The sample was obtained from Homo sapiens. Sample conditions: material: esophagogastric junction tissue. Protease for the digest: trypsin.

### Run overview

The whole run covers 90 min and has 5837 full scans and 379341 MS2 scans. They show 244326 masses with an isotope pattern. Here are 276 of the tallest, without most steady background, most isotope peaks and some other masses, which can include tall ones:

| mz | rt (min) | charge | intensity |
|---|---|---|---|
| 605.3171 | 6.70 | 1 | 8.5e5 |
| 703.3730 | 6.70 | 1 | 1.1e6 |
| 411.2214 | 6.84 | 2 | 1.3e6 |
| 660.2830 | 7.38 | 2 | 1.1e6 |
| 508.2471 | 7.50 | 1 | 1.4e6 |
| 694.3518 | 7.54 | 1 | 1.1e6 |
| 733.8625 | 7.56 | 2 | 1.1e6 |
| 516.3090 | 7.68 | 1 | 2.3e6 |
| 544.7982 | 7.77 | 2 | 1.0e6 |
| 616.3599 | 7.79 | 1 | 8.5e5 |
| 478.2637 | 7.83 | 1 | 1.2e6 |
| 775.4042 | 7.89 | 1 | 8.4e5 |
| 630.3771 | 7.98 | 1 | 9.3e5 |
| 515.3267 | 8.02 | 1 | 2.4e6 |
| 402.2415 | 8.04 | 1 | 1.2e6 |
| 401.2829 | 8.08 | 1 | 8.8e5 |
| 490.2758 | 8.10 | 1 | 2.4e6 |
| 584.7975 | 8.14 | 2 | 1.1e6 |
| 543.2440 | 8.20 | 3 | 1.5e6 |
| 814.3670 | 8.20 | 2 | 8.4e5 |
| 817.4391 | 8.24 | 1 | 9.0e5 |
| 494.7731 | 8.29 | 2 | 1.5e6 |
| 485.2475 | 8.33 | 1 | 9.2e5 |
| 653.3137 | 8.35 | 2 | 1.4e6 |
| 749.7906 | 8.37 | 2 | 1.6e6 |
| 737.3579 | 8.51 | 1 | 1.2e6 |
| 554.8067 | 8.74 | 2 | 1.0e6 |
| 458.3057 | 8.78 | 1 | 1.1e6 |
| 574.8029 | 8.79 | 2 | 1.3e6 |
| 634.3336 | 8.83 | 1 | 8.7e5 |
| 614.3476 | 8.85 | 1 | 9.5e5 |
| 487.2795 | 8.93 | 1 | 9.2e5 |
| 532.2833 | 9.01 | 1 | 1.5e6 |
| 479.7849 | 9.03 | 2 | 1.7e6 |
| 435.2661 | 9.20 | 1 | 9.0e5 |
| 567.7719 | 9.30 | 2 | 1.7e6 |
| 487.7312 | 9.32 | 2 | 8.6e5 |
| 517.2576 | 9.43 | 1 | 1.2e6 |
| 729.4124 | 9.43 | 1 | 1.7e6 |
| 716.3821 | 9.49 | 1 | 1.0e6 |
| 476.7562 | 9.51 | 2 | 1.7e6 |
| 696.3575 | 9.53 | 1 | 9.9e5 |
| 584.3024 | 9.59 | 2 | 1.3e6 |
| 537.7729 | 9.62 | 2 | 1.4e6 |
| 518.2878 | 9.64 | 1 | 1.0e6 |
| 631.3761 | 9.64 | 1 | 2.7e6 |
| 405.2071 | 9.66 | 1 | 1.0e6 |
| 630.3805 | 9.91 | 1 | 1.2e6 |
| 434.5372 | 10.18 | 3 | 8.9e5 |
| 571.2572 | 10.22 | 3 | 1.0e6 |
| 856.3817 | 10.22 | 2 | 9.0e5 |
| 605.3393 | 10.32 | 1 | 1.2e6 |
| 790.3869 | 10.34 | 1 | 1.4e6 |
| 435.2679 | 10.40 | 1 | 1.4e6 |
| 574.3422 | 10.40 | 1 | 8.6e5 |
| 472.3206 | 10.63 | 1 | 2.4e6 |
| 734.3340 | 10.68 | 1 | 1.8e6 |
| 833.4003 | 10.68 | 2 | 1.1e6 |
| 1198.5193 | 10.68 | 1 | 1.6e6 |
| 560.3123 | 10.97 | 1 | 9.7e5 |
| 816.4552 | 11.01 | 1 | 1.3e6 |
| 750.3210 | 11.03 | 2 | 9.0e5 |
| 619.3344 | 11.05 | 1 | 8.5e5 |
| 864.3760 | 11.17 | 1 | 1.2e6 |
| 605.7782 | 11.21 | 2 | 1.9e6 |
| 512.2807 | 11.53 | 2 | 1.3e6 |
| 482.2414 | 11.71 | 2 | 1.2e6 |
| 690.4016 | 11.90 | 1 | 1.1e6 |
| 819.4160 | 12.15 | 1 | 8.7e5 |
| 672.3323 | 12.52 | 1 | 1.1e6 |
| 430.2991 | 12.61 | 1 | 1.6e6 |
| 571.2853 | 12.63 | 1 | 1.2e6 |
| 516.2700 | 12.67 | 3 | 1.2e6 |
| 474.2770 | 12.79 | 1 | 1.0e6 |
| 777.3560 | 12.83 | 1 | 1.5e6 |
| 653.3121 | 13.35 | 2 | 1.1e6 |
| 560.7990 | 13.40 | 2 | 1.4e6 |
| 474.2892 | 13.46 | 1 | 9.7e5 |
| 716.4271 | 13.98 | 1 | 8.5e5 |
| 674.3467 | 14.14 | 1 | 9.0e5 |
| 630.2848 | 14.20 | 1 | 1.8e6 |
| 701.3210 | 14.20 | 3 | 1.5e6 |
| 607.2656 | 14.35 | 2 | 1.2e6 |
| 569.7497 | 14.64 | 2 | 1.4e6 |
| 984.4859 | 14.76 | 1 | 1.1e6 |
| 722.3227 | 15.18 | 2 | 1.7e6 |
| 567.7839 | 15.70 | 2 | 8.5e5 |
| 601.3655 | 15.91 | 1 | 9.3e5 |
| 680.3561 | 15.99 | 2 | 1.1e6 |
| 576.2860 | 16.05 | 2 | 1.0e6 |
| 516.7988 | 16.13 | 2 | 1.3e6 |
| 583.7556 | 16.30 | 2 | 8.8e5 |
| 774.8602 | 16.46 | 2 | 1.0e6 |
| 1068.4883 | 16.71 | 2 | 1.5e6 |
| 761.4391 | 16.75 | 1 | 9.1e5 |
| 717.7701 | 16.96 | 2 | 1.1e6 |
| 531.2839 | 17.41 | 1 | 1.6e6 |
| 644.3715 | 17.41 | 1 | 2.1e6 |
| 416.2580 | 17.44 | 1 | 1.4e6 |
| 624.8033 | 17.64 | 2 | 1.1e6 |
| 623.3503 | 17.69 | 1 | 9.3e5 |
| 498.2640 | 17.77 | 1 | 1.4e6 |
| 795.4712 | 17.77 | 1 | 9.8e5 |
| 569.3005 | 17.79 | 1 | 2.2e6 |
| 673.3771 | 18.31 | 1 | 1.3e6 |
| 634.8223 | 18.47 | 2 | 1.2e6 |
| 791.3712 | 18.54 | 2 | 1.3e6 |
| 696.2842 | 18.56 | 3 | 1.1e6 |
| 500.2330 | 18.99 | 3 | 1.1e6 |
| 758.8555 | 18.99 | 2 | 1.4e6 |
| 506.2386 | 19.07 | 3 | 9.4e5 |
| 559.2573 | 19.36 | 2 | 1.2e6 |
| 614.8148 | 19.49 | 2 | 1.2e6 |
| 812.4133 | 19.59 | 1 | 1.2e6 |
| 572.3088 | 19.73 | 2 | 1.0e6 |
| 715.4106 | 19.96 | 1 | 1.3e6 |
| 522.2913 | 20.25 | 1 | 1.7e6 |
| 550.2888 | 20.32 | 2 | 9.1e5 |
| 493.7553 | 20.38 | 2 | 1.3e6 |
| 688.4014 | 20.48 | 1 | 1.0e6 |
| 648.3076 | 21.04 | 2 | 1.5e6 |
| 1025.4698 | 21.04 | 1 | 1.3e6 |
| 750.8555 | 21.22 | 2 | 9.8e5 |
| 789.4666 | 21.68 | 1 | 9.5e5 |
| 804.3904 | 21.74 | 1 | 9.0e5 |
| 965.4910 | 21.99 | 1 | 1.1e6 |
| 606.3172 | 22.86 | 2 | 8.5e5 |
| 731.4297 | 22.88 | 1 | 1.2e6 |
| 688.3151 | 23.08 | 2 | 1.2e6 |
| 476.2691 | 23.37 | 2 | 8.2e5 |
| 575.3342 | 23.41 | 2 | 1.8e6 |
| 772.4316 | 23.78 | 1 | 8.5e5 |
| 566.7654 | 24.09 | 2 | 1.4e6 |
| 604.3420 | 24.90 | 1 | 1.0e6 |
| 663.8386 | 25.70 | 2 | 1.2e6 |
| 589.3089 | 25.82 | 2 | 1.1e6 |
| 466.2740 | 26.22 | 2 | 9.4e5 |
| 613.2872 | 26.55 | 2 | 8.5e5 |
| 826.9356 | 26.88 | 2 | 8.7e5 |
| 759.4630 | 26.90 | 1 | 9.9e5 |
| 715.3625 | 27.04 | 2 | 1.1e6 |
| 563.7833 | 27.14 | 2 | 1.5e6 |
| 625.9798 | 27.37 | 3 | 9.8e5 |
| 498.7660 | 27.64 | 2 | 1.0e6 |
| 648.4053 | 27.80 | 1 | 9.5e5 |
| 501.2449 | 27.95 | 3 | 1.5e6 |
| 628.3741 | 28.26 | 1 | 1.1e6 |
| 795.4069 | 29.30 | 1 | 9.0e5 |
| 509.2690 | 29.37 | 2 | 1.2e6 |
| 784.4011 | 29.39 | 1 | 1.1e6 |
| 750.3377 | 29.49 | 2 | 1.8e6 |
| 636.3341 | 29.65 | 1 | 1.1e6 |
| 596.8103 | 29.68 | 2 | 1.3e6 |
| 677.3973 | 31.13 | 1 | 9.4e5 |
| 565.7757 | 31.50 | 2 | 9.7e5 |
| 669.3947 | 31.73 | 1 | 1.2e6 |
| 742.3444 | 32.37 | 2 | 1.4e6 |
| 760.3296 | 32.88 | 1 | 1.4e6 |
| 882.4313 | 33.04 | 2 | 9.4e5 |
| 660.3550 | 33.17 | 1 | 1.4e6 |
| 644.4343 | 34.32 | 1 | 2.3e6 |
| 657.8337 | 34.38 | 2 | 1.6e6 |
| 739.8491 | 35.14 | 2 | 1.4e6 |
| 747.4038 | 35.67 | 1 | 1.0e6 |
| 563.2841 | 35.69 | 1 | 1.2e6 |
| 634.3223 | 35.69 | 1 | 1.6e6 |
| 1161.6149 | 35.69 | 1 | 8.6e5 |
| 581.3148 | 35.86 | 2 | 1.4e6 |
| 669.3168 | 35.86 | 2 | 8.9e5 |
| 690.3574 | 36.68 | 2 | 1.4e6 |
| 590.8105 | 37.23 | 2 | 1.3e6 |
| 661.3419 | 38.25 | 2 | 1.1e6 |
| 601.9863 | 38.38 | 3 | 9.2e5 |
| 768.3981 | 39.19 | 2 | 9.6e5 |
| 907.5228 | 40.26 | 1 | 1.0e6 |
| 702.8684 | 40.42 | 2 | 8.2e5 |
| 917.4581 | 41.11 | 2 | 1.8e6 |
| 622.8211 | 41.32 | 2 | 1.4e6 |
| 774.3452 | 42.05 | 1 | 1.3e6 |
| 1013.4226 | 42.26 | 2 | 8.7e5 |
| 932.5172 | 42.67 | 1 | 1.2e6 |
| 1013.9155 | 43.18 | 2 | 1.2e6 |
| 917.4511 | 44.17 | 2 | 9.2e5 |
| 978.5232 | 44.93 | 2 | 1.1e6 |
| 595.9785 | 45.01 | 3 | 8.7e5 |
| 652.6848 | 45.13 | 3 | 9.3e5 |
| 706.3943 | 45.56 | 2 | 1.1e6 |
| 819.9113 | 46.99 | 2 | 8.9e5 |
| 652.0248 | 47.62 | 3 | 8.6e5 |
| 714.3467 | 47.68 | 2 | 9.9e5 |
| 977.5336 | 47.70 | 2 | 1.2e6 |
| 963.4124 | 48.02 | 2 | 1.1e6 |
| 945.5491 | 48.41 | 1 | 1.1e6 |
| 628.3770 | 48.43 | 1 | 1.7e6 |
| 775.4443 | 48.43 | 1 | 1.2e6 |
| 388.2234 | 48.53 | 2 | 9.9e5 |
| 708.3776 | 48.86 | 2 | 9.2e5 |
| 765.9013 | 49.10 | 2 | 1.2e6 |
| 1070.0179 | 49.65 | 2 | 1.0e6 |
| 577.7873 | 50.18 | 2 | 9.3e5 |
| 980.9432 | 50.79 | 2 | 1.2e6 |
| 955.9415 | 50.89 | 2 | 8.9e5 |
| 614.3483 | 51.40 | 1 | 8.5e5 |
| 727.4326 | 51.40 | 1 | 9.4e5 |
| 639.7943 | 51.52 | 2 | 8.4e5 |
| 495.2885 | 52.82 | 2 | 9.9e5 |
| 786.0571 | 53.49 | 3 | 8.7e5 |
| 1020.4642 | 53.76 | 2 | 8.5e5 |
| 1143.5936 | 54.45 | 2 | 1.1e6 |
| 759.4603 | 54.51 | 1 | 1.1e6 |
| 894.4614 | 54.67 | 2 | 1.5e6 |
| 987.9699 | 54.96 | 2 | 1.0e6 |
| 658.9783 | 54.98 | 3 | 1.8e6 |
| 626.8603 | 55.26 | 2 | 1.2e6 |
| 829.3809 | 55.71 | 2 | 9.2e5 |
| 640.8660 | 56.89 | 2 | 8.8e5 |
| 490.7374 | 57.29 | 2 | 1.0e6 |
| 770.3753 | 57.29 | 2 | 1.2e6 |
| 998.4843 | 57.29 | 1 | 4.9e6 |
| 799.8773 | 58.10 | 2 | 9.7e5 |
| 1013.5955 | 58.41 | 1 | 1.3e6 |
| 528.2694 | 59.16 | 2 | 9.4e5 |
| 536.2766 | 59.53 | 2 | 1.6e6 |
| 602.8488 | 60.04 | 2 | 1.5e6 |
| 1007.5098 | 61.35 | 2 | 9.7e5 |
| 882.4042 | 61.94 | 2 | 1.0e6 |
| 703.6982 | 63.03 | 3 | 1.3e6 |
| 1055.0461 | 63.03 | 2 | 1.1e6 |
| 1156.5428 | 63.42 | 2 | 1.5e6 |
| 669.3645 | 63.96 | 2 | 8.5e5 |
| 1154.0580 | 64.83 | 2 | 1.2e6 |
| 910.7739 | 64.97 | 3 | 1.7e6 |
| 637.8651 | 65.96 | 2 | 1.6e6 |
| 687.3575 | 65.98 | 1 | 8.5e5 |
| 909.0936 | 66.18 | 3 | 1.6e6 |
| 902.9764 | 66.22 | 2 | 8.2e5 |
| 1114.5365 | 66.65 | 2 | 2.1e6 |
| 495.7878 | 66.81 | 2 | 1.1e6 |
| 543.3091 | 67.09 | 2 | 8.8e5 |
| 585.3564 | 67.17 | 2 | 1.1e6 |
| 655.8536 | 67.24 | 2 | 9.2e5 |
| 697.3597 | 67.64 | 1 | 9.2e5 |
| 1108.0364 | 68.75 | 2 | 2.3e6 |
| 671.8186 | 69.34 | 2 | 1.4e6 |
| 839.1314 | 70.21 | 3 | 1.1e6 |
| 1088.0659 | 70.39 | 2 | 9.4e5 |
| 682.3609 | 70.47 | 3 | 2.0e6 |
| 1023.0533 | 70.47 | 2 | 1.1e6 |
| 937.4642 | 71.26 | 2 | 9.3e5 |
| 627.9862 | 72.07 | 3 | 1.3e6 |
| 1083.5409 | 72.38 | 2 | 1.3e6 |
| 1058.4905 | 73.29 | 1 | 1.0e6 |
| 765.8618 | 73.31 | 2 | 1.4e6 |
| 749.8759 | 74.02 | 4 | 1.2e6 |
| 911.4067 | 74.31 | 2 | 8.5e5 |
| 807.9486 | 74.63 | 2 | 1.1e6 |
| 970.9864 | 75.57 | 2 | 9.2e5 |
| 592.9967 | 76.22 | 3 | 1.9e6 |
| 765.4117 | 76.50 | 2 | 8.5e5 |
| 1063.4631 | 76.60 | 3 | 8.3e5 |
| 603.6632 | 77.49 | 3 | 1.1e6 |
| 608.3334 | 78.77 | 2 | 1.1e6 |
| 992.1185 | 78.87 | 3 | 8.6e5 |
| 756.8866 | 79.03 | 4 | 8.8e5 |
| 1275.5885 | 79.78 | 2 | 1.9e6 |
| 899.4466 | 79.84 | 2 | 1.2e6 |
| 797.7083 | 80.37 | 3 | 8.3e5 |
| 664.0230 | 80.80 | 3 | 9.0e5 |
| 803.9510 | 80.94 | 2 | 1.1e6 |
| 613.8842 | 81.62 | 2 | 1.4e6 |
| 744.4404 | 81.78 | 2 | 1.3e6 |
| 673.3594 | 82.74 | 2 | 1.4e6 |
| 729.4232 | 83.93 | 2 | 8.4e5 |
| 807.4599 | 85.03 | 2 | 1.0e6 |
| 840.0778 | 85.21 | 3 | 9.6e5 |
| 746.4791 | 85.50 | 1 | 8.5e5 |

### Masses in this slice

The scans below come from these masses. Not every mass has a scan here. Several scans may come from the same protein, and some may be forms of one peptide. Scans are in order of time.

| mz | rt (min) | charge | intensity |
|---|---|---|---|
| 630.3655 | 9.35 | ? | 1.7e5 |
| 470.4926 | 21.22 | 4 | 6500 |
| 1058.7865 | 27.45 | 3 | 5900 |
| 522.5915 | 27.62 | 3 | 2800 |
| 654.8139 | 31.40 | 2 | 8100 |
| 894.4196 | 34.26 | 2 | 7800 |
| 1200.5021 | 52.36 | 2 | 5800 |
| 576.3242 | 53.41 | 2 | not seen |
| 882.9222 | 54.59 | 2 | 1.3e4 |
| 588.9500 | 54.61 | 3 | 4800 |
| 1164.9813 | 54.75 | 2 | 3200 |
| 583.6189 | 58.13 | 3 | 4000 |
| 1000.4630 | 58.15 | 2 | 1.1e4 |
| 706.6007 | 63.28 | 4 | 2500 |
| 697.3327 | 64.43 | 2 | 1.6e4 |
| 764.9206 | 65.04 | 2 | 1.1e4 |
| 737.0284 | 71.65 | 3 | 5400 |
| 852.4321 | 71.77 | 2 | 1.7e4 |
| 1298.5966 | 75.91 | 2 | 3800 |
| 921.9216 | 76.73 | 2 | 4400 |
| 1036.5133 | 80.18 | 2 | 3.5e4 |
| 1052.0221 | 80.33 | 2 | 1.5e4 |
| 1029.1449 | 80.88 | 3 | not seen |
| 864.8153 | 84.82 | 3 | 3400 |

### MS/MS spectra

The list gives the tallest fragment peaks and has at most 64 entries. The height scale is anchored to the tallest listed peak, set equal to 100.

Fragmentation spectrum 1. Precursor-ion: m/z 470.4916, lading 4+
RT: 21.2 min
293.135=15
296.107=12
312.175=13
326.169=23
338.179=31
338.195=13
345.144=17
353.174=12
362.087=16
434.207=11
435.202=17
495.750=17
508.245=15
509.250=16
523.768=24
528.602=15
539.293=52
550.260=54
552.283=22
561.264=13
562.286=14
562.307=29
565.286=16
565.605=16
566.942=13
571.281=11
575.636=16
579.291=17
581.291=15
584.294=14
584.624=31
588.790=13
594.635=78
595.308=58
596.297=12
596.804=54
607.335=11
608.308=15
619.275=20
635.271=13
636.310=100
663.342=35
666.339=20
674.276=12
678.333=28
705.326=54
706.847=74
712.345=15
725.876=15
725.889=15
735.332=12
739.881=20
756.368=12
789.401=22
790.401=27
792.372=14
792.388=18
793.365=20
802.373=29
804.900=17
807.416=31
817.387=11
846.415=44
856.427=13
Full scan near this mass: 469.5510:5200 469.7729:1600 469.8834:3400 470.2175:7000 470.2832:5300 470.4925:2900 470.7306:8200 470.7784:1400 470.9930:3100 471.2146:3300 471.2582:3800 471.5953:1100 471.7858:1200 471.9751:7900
Fragment ions: none made
Putative IDs: unassigned

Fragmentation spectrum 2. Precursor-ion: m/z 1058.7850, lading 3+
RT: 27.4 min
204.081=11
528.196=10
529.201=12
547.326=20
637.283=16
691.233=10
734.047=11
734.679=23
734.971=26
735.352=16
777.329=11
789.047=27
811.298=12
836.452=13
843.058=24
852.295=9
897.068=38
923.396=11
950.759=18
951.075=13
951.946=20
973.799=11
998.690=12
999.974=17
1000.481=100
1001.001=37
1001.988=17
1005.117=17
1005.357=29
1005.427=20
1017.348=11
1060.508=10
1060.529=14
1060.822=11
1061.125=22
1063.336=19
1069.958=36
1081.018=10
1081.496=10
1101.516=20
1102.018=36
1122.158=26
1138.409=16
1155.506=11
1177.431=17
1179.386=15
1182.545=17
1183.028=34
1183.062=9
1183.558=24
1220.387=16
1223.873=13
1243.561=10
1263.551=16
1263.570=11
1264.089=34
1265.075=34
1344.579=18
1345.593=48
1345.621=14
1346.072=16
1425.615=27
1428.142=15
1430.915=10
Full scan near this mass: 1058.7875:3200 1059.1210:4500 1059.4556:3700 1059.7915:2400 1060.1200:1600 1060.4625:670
Fragment ions: none made
Putative IDs: none found

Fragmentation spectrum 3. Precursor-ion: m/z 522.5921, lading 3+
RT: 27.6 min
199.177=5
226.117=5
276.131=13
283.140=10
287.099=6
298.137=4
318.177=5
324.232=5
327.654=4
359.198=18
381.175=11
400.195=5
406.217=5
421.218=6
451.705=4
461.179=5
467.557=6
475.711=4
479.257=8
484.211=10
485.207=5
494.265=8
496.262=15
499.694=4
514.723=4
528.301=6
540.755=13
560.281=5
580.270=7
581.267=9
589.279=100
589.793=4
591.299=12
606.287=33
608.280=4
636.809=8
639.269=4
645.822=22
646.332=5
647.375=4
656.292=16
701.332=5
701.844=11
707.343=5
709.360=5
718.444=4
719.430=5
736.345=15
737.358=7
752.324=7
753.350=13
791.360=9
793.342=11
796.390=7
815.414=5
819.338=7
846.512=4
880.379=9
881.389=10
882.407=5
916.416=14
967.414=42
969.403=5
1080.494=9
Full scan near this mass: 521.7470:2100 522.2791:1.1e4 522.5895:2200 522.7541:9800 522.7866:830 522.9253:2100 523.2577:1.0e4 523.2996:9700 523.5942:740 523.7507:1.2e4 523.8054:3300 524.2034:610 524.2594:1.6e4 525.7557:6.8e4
Fragment ions: 359.20 y3; 496.26 y4; 656.29 y5; 793.34 y6; 880.38 y7; 967.41 y8; 484.21 y8 2+; 1080.49 y9; 540.76 y9 2+; 589.28 y10 2+; 645.82 y11 2+; 276.13 b2; 639.27 y5-NH3; 580.27 y10-H2O 2+; 636.81 y11-H2O 2+; 701.33 y12-NH3 2+
Putative IDs: {"FQLPISSHC(+57.02)HPSR": "99%"}
Source protein: Phosphoinositide 3-kinase regulatory subunit 4 (PIK3R4, Q99570)

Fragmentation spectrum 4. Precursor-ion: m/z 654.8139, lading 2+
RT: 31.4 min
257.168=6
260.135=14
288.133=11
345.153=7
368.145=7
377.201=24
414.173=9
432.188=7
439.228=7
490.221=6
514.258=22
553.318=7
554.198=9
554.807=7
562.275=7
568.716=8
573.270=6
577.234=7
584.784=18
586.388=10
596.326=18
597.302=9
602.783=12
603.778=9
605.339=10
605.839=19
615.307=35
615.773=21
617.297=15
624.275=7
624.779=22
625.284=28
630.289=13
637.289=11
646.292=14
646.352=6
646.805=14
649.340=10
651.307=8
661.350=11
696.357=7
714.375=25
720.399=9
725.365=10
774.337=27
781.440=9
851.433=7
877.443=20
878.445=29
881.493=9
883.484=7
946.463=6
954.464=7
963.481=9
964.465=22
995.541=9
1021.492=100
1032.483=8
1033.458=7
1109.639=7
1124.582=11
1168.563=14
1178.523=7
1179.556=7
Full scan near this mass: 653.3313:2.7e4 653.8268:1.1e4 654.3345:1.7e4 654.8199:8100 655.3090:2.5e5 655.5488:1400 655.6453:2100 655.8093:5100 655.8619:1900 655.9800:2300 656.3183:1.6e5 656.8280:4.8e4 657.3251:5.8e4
Fragment ions: 377.20 y3; 514.26 y4; 615.31 y5; 714.38 y6; 877.44 y7; 439.23 y7 2+; 964.47 y8; 1021.49 y9; 1168.56 y10; 584.78 y10 2+; 288.13 b2; 345.15 b3; 432.19 b4; 597.30 y5-H2O; 696.36 y6-H2O; 946.46 y8-H2O; 414.17 b4-H2O; 577.23 b5-H2O; 260.14 a2; 646.29 parent-NH3 2+
Putative IDs: {"(+26.02)-NFGSYVTHETK": "90%"}
Source protein: Dynein light chain 1, cytoplasmic (DYNLL1, P63167) (or a close relative)

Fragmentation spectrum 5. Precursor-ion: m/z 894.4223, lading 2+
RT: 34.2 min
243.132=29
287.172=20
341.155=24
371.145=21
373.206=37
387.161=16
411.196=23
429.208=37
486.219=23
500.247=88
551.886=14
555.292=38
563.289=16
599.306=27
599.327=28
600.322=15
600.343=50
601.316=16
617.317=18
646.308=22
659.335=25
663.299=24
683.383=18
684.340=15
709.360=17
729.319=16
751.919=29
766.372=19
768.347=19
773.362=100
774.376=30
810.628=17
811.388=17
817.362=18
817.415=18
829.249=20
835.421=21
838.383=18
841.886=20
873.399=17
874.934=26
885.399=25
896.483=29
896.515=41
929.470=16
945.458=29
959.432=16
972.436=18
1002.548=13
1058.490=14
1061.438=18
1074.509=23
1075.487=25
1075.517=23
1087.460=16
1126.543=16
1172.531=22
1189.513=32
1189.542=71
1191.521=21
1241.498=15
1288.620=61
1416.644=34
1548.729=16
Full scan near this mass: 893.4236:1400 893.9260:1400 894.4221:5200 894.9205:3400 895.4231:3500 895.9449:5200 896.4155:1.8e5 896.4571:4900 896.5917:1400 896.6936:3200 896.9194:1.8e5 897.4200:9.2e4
Fragment ions: 373.21 y3; 600.34 y5; 945.46 y8; 1074.51 y9; 1189.54 y10; 1288.62 y11; 773.36 y13 2+; 243.13 b2; 429.21 b3; 500.25 b4; 599.33 b5; 972.44 b8; 1087.46 b9; 683.38 y6-H2O; 411.20 b3-H2O; 1075.52 y9 13C
Putative IDs: {"LEWAVDEEDTARPEK": "99%"}
Source protein: PH and SEC7 domain-containing protein 4 (PSD4, Q8NDX1)

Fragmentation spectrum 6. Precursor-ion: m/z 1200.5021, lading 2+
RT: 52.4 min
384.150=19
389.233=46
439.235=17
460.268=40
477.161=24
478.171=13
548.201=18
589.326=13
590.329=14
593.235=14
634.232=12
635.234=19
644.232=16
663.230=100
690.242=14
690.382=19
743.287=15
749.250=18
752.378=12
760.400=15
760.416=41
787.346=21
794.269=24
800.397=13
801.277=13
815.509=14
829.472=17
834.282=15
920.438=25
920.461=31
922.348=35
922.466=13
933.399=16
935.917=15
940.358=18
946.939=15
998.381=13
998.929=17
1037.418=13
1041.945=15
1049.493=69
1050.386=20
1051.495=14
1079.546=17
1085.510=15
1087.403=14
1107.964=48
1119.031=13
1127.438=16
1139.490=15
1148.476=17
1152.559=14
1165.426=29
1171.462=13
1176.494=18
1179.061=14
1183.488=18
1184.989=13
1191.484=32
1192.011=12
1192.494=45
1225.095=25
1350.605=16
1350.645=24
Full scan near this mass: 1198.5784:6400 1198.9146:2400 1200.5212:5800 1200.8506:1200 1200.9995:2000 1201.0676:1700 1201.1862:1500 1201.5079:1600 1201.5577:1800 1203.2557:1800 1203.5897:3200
Fragment ions: 389.23 y3; 460.27 y4; 760.42 y7; 920.46 y8; 1049.49 y9; 1350.61 y12; 1041.95 y18 2+; 663.23 b6; 794.27 b7; 1050.39 b9; 1165.43 b10; 635.23 a6; 1191.48 parent-H2O 2+; 1192.01 parent-NH3 2+; 477.16 int. MSEE
Putative IDs: {"ADMSEEMQQDSVEC(+57.02)ATQALEK": "99%"}
Source protein: Dynein light chain 1, cytoplasmic (DYNLL1, P63167)

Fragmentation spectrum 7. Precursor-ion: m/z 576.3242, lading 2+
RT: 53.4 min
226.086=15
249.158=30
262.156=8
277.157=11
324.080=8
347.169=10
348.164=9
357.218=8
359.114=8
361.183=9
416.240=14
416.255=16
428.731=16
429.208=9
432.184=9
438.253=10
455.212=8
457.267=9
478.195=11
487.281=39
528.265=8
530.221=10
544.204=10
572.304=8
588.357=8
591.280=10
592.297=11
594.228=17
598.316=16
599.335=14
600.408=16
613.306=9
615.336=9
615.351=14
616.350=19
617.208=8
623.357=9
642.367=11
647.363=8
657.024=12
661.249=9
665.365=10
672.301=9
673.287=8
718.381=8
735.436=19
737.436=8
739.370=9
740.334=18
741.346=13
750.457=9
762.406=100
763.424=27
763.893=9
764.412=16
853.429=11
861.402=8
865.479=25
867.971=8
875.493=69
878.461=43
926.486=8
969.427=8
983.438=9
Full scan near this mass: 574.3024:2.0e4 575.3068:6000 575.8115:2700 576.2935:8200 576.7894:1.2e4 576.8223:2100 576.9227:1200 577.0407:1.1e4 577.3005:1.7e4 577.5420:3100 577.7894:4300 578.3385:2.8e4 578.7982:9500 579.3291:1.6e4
Fragment ions: 416.26 y4; 487.28 y5; 615.35 y6; 762.41 y7; 875.49 y8; 438.25 y8 2+; 277.16 b2; 665.37 b5; 598.32 y6-NH3; 647.36 b5-H2O; 718.38 b6-H2O; 249.16 a2; 347.17 int. FQA
Putative IDs: {"LYLFQAPTAK": "80%"}
Source protein: PH and SEC7 domain-containing protein 4 (PSD4, Q8NDX1), if the peptide is right

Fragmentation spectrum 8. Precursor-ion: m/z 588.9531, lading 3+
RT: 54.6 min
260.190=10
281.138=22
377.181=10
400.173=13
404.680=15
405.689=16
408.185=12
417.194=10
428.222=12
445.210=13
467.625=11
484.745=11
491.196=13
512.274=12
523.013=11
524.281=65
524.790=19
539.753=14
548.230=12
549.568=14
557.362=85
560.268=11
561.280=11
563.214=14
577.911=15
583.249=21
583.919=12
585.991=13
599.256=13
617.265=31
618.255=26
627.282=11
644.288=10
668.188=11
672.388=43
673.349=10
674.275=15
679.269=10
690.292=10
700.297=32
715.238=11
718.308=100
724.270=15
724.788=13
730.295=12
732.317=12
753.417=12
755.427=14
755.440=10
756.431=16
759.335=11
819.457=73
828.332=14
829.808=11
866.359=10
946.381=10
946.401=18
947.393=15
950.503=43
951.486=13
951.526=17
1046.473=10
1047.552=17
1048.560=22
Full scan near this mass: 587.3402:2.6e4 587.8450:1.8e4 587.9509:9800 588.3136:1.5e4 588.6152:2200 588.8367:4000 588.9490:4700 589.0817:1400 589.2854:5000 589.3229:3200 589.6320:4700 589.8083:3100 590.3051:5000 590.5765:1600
Fragment ions: 557.36 y5; 672.39 y6; 819.46 y7; 950.50 y8; 1047.55 y9; 524.28 y9 2+; 617.27 b5; 718.31 b6; 408.19 b7 2+; 946.40 b8; 599.26 b5-H2O; 700.30 b6-H2O; 491.20 int. PMFD; 1048.56 y9 13C
Putative IDs: {"M(+15.99)KPDETPMFDPSLLK": "90%"}
Source protein: Glucosamine 6-phosphate N-acetyltransferase (GNPNAT1, Q96EK6)

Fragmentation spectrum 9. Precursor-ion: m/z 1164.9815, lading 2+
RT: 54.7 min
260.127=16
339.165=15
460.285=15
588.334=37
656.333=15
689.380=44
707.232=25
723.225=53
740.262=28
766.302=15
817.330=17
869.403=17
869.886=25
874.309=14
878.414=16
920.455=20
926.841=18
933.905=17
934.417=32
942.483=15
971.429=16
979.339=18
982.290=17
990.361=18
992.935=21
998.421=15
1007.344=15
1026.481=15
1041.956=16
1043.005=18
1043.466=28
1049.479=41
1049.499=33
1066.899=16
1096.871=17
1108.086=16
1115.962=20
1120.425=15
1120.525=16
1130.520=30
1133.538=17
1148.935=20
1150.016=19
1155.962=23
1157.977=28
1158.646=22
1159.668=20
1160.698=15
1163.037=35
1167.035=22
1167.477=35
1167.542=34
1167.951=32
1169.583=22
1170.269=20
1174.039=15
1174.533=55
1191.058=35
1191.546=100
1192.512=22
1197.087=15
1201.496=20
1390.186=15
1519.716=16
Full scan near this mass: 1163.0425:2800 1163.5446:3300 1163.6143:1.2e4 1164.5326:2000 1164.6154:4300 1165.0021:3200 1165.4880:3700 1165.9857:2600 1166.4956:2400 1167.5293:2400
Relative to scan 6, the neutral mass is about 71.04 Da lighter. The peaks in common include scan 6's y8, y9 and y18 2+. Moved by the same mass: scan 6's b7 to 723.23 (b6 here), b9 to 979.34 (b8 here), y7 to 689.38 (y6 here).
Fragment ions: 460.29 y4; 588.33 y5; 689.38 y6; 920.46 y8; 1049.50 y9; 869.40 y15 2+; 933.91 y16 2+; 998.42 y17 2+; 1041.96 y18 2+; 723.23 b6; 979.34 b8; 1155.96 parent-H2O 2+
Putative IDs: {"DMSEEMQQDSVEC(+57.02)ATQALEK": "99%"}
Source protein: Dynein light chain 1, cytoplasmic (DYNLL1, P63167)

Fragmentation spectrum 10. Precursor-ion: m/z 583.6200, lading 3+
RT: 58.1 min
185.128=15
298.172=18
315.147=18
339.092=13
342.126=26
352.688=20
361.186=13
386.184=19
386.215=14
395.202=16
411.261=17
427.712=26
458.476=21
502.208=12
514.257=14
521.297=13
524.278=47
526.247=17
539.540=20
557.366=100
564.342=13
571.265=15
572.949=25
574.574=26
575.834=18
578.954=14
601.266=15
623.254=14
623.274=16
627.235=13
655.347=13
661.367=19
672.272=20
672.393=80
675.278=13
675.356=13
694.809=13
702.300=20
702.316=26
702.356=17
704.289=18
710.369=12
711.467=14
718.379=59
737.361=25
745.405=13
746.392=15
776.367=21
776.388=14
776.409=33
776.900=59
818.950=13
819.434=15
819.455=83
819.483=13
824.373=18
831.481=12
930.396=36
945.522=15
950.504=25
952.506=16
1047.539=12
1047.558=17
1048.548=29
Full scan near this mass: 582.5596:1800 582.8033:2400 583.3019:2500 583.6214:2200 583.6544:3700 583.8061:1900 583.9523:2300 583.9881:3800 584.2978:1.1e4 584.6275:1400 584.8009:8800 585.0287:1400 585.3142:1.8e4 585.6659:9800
Compared with scan 8, this peptide measures about 16.00 Da lighter. Recurring here: that scan's y5, y6, y7, y8, y9 and y9 2+. Moved by the same mass: scan 8's b5 to 601.27, b6 to 702.32, b8 to 930.40.
Fragment ions: 557.37 y5; 672.39 y6; 819.46 y7; 950.50 y8; 1047.56 y9; 524.28 y9 2+; 601.27 b5; 702.32 b6; 930.40 b8; 411.26 int. PSLL; 675.28 int. PMFDPS
Putative IDs: {"MKPDETPMFDPSLLK": "90%"}
Source protein: Glucosamine 6-phosphate N-acetyltransferase (GNPNAT1, Q96EK6)

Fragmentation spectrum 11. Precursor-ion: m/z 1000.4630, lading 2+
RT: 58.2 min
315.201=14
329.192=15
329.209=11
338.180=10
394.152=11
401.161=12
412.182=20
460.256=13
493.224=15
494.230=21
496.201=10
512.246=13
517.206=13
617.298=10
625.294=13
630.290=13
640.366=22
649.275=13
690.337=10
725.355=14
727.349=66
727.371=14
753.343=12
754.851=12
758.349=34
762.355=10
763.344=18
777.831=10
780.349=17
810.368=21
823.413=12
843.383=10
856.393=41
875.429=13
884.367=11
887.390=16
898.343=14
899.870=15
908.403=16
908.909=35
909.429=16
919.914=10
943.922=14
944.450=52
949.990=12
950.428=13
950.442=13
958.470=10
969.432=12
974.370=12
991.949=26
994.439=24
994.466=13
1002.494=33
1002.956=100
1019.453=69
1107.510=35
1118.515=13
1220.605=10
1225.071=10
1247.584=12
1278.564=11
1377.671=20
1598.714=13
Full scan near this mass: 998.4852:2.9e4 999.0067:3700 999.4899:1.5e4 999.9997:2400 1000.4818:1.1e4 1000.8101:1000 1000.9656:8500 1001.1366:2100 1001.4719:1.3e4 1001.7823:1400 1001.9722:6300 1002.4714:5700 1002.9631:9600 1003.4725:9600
Fragment ions: 338.18 y2; 625.29 y5; 944.45 y8; 1107.51 y9; 1220.61 y10; 908.40 y17 2+; 617.30 b8; 780.35 b9; 727.35 y12-NH3 2+; 512.25 b7-H2O; 762.36 b9-H2O; 875.43 b10-H2O; 991.95 parent-NH3 2+
Putative IDs: {"AIGGSGSSYIYGYVDATYR": "90%"}
Source protein: Proteasome subunit beta type-6 (PSMB6, P28072)

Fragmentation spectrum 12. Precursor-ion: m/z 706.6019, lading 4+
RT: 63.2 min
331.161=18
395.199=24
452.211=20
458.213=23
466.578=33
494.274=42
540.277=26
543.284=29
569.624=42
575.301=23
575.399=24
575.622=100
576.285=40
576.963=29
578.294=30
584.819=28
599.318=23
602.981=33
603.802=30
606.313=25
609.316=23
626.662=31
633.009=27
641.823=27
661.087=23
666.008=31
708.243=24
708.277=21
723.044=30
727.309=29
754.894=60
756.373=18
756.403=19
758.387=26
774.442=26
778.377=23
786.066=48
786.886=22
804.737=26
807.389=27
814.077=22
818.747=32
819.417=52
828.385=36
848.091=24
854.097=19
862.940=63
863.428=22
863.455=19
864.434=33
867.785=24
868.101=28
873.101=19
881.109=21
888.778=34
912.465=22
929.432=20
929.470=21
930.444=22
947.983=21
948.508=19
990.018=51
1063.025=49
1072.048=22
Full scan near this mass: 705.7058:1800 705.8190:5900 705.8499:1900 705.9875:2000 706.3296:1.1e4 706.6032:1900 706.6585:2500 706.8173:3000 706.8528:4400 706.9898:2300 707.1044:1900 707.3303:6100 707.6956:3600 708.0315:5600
Fragment ions: 452.21 y4; 828.39 y7; 929.43 y8; 641.82 b12 2+; 754.89 b14 2+; 862.94 b16 2+; 575.62 b16 3+; 912.47 b17 2+; 947.98 b18 2+; 666.01 b19 3+; 1072.05 b20 2+; 867.79 b24 3+; 819.42 b8-NH3; 575.30 b11-H2O 2+; 990.02 b19-NH3 2+; 1063.03 b20-H2O 2+; 331.16 int. QTT
Putative IDs: {"RGPESLPVGHHDIITDVATFQTTQGF": "75%"}
Source protein: Phosphoinositide 3-kinase regulatory subunit 4 (PIK3R4, Q99570), if the peptide is right

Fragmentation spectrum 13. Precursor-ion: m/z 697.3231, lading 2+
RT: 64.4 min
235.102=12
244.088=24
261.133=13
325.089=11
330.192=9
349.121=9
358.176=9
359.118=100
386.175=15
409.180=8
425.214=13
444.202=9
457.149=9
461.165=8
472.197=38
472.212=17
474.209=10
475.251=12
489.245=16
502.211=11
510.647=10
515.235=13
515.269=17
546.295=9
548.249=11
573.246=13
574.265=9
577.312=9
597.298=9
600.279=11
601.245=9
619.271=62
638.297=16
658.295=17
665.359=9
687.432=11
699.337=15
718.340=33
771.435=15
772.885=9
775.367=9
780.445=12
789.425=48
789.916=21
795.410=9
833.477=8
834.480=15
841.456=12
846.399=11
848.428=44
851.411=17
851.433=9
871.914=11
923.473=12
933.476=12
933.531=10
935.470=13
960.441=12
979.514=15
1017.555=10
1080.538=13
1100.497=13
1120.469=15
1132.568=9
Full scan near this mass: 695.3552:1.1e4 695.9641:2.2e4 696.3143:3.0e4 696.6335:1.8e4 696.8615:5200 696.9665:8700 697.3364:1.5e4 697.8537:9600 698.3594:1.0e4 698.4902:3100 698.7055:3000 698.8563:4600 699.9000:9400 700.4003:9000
Fragment ions: 548.25 y5; 775.37 y7; 244.09 b2; 359.12 b3; 472.20 b4; 619.27 b5; 718.34 b6; 846.40 b7; 960.44 b8; 1120.47 b9; 475.25 int. DLFV; 489.25 int. FVQN
Putative IDs: {"DQDLFVQNC(+57.02)AAL": "99%"}
Source protein: Microfibril-associated glycoprotein 4 (MFAP4, P55083)

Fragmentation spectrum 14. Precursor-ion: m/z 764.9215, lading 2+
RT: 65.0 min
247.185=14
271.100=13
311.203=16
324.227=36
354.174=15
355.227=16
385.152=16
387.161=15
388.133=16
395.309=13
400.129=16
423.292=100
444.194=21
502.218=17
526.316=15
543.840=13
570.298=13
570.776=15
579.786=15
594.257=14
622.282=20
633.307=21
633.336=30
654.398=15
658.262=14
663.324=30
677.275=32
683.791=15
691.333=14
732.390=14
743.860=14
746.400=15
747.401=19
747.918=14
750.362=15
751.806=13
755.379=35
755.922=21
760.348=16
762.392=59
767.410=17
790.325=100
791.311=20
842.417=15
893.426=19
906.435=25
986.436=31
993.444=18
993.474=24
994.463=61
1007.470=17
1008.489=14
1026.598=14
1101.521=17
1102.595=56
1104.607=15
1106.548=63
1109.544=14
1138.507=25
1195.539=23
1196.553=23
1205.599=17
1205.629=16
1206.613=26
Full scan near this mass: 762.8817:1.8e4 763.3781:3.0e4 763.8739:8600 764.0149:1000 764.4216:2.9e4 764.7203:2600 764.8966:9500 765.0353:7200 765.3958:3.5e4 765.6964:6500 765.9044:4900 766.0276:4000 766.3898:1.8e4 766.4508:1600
Fragment ions: 746.40 y7; 906.44 y8; 993.47 y9; 1106.55 y10; 1205.63 y11; 324.23 b3; 423.29 b4; 755.92 parent-H2O 2+
Putative IDs: {"PLLVLSC(+57.02)ISQGDVK": "80%"}
Source protein: F-box only protein 4 (FBXO4, Q9UKT5), if the peptide is right

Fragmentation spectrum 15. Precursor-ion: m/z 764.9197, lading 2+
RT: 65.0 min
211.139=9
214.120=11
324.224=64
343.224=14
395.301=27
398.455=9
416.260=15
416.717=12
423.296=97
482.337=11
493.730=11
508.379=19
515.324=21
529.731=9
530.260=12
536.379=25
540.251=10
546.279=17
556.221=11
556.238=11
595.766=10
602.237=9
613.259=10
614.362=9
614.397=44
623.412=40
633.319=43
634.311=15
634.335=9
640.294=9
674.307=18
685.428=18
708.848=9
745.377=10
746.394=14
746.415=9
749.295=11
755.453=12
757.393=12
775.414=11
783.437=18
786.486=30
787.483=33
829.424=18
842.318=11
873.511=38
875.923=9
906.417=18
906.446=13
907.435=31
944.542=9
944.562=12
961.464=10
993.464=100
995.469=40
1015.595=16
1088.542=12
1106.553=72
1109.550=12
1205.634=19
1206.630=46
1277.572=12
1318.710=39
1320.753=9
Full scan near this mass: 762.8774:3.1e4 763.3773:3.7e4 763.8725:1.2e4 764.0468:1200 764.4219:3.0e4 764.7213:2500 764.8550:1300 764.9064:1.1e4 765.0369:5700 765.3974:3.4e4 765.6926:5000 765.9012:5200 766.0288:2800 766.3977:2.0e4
Fragment ions: 546.28 y5; 633.32 y6; 746.42 y7; 906.45 y8; 993.46 y9; 1106.55 y10; 1205.63 y11; 1318.71 y12; 324.22 b3; 423.30 b4; 536.38 b5; 623.41 b6; 783.44 b7; 1088.54 y10-H2O; 395.30 a4
Putative IDs: {"PLLVLSC(+57.02)ISQGDVK": "99%"}
Source protein: F-box only protein 4 (FBXO4, Q9UKT5)

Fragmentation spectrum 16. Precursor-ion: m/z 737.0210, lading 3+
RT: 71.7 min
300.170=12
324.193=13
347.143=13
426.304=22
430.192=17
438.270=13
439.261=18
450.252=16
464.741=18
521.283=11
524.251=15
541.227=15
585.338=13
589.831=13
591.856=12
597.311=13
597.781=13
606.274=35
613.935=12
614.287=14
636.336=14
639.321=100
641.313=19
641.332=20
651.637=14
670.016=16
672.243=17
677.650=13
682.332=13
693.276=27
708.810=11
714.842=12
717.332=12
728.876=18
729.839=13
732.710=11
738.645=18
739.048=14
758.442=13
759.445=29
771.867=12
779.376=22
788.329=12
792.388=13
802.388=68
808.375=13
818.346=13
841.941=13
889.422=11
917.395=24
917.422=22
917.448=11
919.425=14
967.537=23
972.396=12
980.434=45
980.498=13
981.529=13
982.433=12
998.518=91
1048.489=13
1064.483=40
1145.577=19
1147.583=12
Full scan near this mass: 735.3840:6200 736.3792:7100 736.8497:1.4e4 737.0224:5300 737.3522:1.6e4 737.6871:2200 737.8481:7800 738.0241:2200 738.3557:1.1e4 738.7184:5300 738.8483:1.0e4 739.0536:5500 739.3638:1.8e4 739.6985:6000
Fragment ions: 639.32 y5; 802.39 y6; 917.42 y7; 1064.48 y8; 606.27 y9 2+; 998.52 b10; 1145.58 b11; 980.50 b10-H2O
Putative IDs: {"KPISEVTDGAFFDYMAVYR": "90%"}
Source protein: F-box only protein 4 (FBXO4, Q9UKT5)

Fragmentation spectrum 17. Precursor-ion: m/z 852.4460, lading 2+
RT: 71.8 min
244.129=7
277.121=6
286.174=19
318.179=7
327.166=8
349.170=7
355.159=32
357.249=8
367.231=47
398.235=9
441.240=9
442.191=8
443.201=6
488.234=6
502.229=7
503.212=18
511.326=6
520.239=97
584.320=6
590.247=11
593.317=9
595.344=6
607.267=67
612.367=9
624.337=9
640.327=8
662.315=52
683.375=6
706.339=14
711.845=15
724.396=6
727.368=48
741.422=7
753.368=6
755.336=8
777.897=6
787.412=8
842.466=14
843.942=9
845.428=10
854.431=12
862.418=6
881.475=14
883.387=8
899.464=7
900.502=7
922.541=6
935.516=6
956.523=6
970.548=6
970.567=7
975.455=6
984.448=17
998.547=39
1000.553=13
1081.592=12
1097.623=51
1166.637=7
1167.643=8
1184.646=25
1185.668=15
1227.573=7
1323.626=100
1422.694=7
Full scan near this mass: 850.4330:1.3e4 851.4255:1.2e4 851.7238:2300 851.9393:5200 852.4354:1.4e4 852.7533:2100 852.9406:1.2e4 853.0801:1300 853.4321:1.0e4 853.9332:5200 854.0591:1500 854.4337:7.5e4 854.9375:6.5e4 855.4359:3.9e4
Fragment ions: 520.24 y4; 607.27 y5; 706.34 y6; 862.42 y8; 398.24 b4; 511.33 b5; 612.37 b6; 741.42 b7; 842.47 b8; 998.55 b10; 1097.62 b11; 1184.65 b12; 277.12 y2-NH3; 502.23 y4-H2O; 503.21 y4-NH3; 590.25 y5-NH3; 787.41 y7-H2O; 595.34 b6-NH3; 724.40 b7-NH3; 881.48 b9-H2O; 1166.64 b12-H2O; 1167.64 b12-NH3; 970.55 a10; 843.94 parent-NH3 2+; 286.17 int. VVS; 355.16 int. PEQ; 442.19 int. SPEQ
Putative IDs: {"VLGQLTETGVVSPEQF": "99%"}
Source protein: Glucosamine 6-phosphate N-acetyltransferase (GNPNAT1, Q96EK6)

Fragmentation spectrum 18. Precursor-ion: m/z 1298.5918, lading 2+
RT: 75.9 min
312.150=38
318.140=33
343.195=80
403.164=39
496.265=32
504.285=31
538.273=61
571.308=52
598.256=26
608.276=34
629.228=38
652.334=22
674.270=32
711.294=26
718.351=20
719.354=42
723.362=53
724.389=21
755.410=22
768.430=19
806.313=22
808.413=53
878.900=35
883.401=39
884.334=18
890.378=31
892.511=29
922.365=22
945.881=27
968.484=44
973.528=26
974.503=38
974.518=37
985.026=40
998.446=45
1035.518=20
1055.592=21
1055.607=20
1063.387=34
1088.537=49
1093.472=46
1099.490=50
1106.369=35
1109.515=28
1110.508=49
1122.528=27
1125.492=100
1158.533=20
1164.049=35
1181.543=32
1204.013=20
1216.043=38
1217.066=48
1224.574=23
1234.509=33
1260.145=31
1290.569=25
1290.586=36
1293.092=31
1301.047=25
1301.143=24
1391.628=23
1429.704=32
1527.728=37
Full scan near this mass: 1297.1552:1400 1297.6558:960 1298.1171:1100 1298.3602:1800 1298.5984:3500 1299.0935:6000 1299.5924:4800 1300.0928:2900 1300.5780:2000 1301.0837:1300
Fragment ions: 652.33 y7; 723.36 y8; 883.40 y9; 1125.49 y11; 1224.57 y12; 1181.54 y21 2+; 598.26 b5; 1216.04 b22 2+; 318.14 b3-H2O; 1099.49 b19-H2O 2+
Putative IDs: {"FSTFDRDQDLFVQNC(+57.02)AALSSGAF": "70%"}
Source protein: Microfibril-associated glycoprotein 4 (MFAP4, P55083), if the peptide is right

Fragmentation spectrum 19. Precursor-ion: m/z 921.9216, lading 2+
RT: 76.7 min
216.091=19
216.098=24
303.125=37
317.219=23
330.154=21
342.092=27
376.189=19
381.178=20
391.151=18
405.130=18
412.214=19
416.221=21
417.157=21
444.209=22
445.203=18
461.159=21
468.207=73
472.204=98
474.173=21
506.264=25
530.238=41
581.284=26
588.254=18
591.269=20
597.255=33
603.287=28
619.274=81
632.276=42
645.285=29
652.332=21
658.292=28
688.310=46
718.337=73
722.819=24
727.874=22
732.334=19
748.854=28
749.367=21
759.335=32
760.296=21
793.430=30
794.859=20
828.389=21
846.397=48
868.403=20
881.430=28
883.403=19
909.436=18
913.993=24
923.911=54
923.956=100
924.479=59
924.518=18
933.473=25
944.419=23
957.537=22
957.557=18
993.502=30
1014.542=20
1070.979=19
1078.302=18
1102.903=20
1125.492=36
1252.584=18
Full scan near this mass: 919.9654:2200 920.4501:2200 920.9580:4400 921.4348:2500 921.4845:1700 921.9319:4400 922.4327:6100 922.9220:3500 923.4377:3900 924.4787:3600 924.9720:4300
Against scan 13, the neutral mass is about 449.20 Da heavier. Shared peaks include scan 13's b4, b5, b6 and b7.
Fragment ions: 381.18 y4; 468.21 y5; 581.28 y6; 652.33 y7; 883.40 y9; 1125.49 y11; 472.20 b4; 619.27 b5; 718.34 b6; 846.40 b7; 342.09 b3-NH3; 828.39 b7-H2O; 216.10 a2; 444.21 a4; 376.19 int. DLF; 417.16 int. NC(+57.02)AA; 474.17 int. QNC(+57.02)A
Putative IDs: {"DQDLFVQNC(+57.02)AALSSGAF": "99%"}
Source protein: Microfibril-associated glycoprotein 4 (MFAP4, P55083)

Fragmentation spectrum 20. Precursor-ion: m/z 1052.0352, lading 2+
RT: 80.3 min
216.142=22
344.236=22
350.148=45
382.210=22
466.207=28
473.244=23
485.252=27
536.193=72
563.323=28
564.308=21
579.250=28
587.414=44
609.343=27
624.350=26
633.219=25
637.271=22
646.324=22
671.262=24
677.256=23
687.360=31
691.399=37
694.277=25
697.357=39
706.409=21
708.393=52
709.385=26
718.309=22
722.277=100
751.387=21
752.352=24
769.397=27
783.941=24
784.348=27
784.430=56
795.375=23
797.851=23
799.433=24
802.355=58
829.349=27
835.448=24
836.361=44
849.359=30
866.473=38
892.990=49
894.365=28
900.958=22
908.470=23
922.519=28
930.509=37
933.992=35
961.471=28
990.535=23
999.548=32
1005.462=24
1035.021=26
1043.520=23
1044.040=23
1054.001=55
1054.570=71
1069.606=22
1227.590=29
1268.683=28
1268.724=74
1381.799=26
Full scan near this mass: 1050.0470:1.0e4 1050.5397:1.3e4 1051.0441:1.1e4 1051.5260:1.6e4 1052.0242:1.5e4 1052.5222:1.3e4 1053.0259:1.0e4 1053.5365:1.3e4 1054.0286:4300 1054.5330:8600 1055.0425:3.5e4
Fragment ions: none made
Putative IDs: unknown

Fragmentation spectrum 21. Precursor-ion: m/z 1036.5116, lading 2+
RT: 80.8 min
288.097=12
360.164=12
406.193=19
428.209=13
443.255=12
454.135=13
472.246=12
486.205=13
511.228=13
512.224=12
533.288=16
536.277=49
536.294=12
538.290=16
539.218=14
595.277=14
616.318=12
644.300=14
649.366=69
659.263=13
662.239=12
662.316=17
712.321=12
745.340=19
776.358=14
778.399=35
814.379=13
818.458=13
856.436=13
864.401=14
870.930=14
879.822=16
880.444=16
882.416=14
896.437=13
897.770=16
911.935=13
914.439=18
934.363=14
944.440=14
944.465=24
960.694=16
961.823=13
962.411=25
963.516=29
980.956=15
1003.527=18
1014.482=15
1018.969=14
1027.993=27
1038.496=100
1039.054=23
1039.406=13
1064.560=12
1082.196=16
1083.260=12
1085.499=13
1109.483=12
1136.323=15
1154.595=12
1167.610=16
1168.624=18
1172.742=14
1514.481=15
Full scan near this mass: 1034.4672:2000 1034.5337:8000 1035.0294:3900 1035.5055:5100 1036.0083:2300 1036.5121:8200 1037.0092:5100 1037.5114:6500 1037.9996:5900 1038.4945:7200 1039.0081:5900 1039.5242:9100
Fragment ions: 536.28 y4; 649.37 y5; 963.52 y8; 1167.61 y10; 870.93 y15 2+; 914.44 y16 2+; 776.36 b7; 962.41 b9; 1109.48 b10; 1027.99 parent-NH3 2+; 1168.62 y10 13C
Putative IDs: {"IMSSLEDEGFSNLLFVDR": "90%"}
Source protein: Telomere-associated protein RIF1 (RIF1, Q5UIP0)

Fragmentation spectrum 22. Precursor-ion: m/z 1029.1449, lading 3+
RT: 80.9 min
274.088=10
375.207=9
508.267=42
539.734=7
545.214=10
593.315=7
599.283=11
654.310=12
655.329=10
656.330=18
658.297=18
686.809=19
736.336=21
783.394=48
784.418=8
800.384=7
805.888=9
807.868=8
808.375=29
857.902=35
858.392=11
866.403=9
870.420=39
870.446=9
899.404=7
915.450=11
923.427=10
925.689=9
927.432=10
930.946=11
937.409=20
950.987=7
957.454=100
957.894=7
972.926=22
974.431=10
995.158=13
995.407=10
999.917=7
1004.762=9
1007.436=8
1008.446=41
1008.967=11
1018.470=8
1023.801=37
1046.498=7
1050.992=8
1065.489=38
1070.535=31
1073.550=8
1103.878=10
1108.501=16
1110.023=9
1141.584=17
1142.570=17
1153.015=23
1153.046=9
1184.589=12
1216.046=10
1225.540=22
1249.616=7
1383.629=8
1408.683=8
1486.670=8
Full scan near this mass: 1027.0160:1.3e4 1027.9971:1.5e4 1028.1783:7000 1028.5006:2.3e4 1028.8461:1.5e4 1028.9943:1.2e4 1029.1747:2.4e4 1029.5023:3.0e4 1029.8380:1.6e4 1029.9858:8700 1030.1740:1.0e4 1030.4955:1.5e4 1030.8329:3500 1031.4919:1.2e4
Fragment ions: 508.27 y3; 655.33 y4; 783.39 y6; 870.42 y7; 957.45 y8; 1070.54 y9; 1141.58 y10; 1486.67 y13; 807.87 y14 2+; 930.95 y16 2+; 1225.54 b10; 686.81 b11 2+; 736.34 b12 2+; 800.38 b13 2+; 937.41 b15 2+; 972.93 b16 2+; 1008.45 b17 2+; 1108.50 b19 2+; 1216.05 b22 2+; 999.92 b17-NH3 2+
Putative IDs: {"FSTFDRDQDLFVQNC(+57.02)AALSSGAFWFR": "90%"}
Source protein: Microfibril-associated glycoprotein 4 (MFAP4, P55083)

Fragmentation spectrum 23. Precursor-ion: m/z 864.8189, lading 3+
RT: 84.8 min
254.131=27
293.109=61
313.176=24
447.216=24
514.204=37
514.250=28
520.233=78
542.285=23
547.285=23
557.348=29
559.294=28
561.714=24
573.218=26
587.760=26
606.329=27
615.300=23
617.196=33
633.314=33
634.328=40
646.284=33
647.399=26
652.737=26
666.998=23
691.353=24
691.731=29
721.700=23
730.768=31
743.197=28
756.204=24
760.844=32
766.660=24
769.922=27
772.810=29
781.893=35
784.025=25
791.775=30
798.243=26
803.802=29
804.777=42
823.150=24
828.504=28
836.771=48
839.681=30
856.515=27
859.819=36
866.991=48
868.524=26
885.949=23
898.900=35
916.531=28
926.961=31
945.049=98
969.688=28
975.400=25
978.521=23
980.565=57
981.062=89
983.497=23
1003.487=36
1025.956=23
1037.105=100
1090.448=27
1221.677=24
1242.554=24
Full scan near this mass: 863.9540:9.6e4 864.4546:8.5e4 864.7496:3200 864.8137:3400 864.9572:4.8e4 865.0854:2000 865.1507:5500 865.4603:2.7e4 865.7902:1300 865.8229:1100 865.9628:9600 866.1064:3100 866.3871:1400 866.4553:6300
Fragment ions: 866.99 y17 2+; 916.53 y18 2+; 945.05 y19 2+; 980.57 y20 2+; 1037.11 y21 2+; 293.11 b2; 520.23 b4; 633.31 b5; 615.30 b5-H2O; 981.06 y20 2+ 13C
Putative IDs: {"YENLIAGVSGGVLSNLALHPLDLVK": "90%"}
Source protein: Solute carrier family 25 member 32 (SLC25A32, Q9H2D1)

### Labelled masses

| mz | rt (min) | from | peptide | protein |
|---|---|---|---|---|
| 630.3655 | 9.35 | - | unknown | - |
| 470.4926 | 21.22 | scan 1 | unknown | - |
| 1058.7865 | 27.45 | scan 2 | unknown | - |
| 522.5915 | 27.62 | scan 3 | FQLPISSHC(+57.02)HPSR | PIK3R4 |
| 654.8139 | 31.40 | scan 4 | (+26.02)-NFGSYVTHETK | DYNLL1 (or a close relative) |
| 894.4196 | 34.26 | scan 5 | LEWAVDEEDTARPEK | PSD4 |
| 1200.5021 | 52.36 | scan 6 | ADMSEEMQQDSVEC(+57.02)ATQALEK | DYNLL1 |
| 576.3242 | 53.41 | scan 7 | LYLFQAPTAK (uncertain) | PSD4, if the peptide is right |
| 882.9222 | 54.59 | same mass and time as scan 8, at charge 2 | M(+15.99)KPDETPMFDPSLLK | GNPNAT1 |
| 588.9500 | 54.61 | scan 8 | M(+15.99)KPDETPMFDPSLLK | GNPNAT1 |
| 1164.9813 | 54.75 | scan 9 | DMSEEMQQDSVEC(+57.02)ATQALEK | DYNLL1 |
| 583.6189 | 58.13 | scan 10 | MKPDETPMFDPSLLK | GNPNAT1 |
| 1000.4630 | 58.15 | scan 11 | AIGGSGSSYIYGYVDATYR | PSMB6 |
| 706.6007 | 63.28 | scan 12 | RGPESLPVGHHDIITDVATFQTTQGF (uncertain) | PIK3R4, if the peptide is right |
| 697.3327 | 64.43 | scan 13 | DQDLFVQNC(+57.02)AAL | MFAP4 |
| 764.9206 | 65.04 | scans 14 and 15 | PLLVLSC(+57.02)ISQGDVK | FBXO4 |
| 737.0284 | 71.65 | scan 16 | KPISEVTDGAFFDYMAVYR | FBXO4 |
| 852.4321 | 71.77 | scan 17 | VLGQLTETGVVSPEQF | GNPNAT1 |
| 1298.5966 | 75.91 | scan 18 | FSTFDRDQDLFVQNC(+57.02)AALSSGAF (uncertain) | MFAP4, if the peptide is right |
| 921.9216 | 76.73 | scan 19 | DQDLFVQNC(+57.02)AALSSGAF | MFAP4 |
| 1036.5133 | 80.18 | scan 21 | IMSSLEDEGFSNLLFVDR | RIF1 |
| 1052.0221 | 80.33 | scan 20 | unknown | - |
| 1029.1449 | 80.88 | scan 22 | FSTFDRDQDLFVQNC(+57.02)AALSSGAFWFR | MFAP4 |
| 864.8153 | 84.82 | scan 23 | YENLIAGVSGGVLSNLALHPLDLVK | SLC25A32 |

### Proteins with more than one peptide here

- Scans 4, 6 and 9: 3 peptides of Dynein light chain 1, cytoplasmic (DYNLL1, P63167). These scans cover residues 11-31 and 61-71 of its 89 residues. 1 of the peptides could also come from a close relative.
- Scans 8, 10 and 17: 2 peptides of Glucosamine 6-phosphate N-acetyltransferase (GNPNAT1, Q96EK6). These scans cover residues 1-15 and 56-71 of its 184 residues.
- Scans 13, 19 and 22: 3 peptides of Microfibril-associated glycoprotein 4 (MFAP4, P55083). These scans cover residues 185-210 of its 255 residues. Scan 18 may belong here too.
- Scans 15 and 16: 2 peptides of F-box only protein 4 (FBXO4, Q9UKT5). These scans cover residues 126-144 and 324-337 of its 387 residues. Scan 14 may belong here too.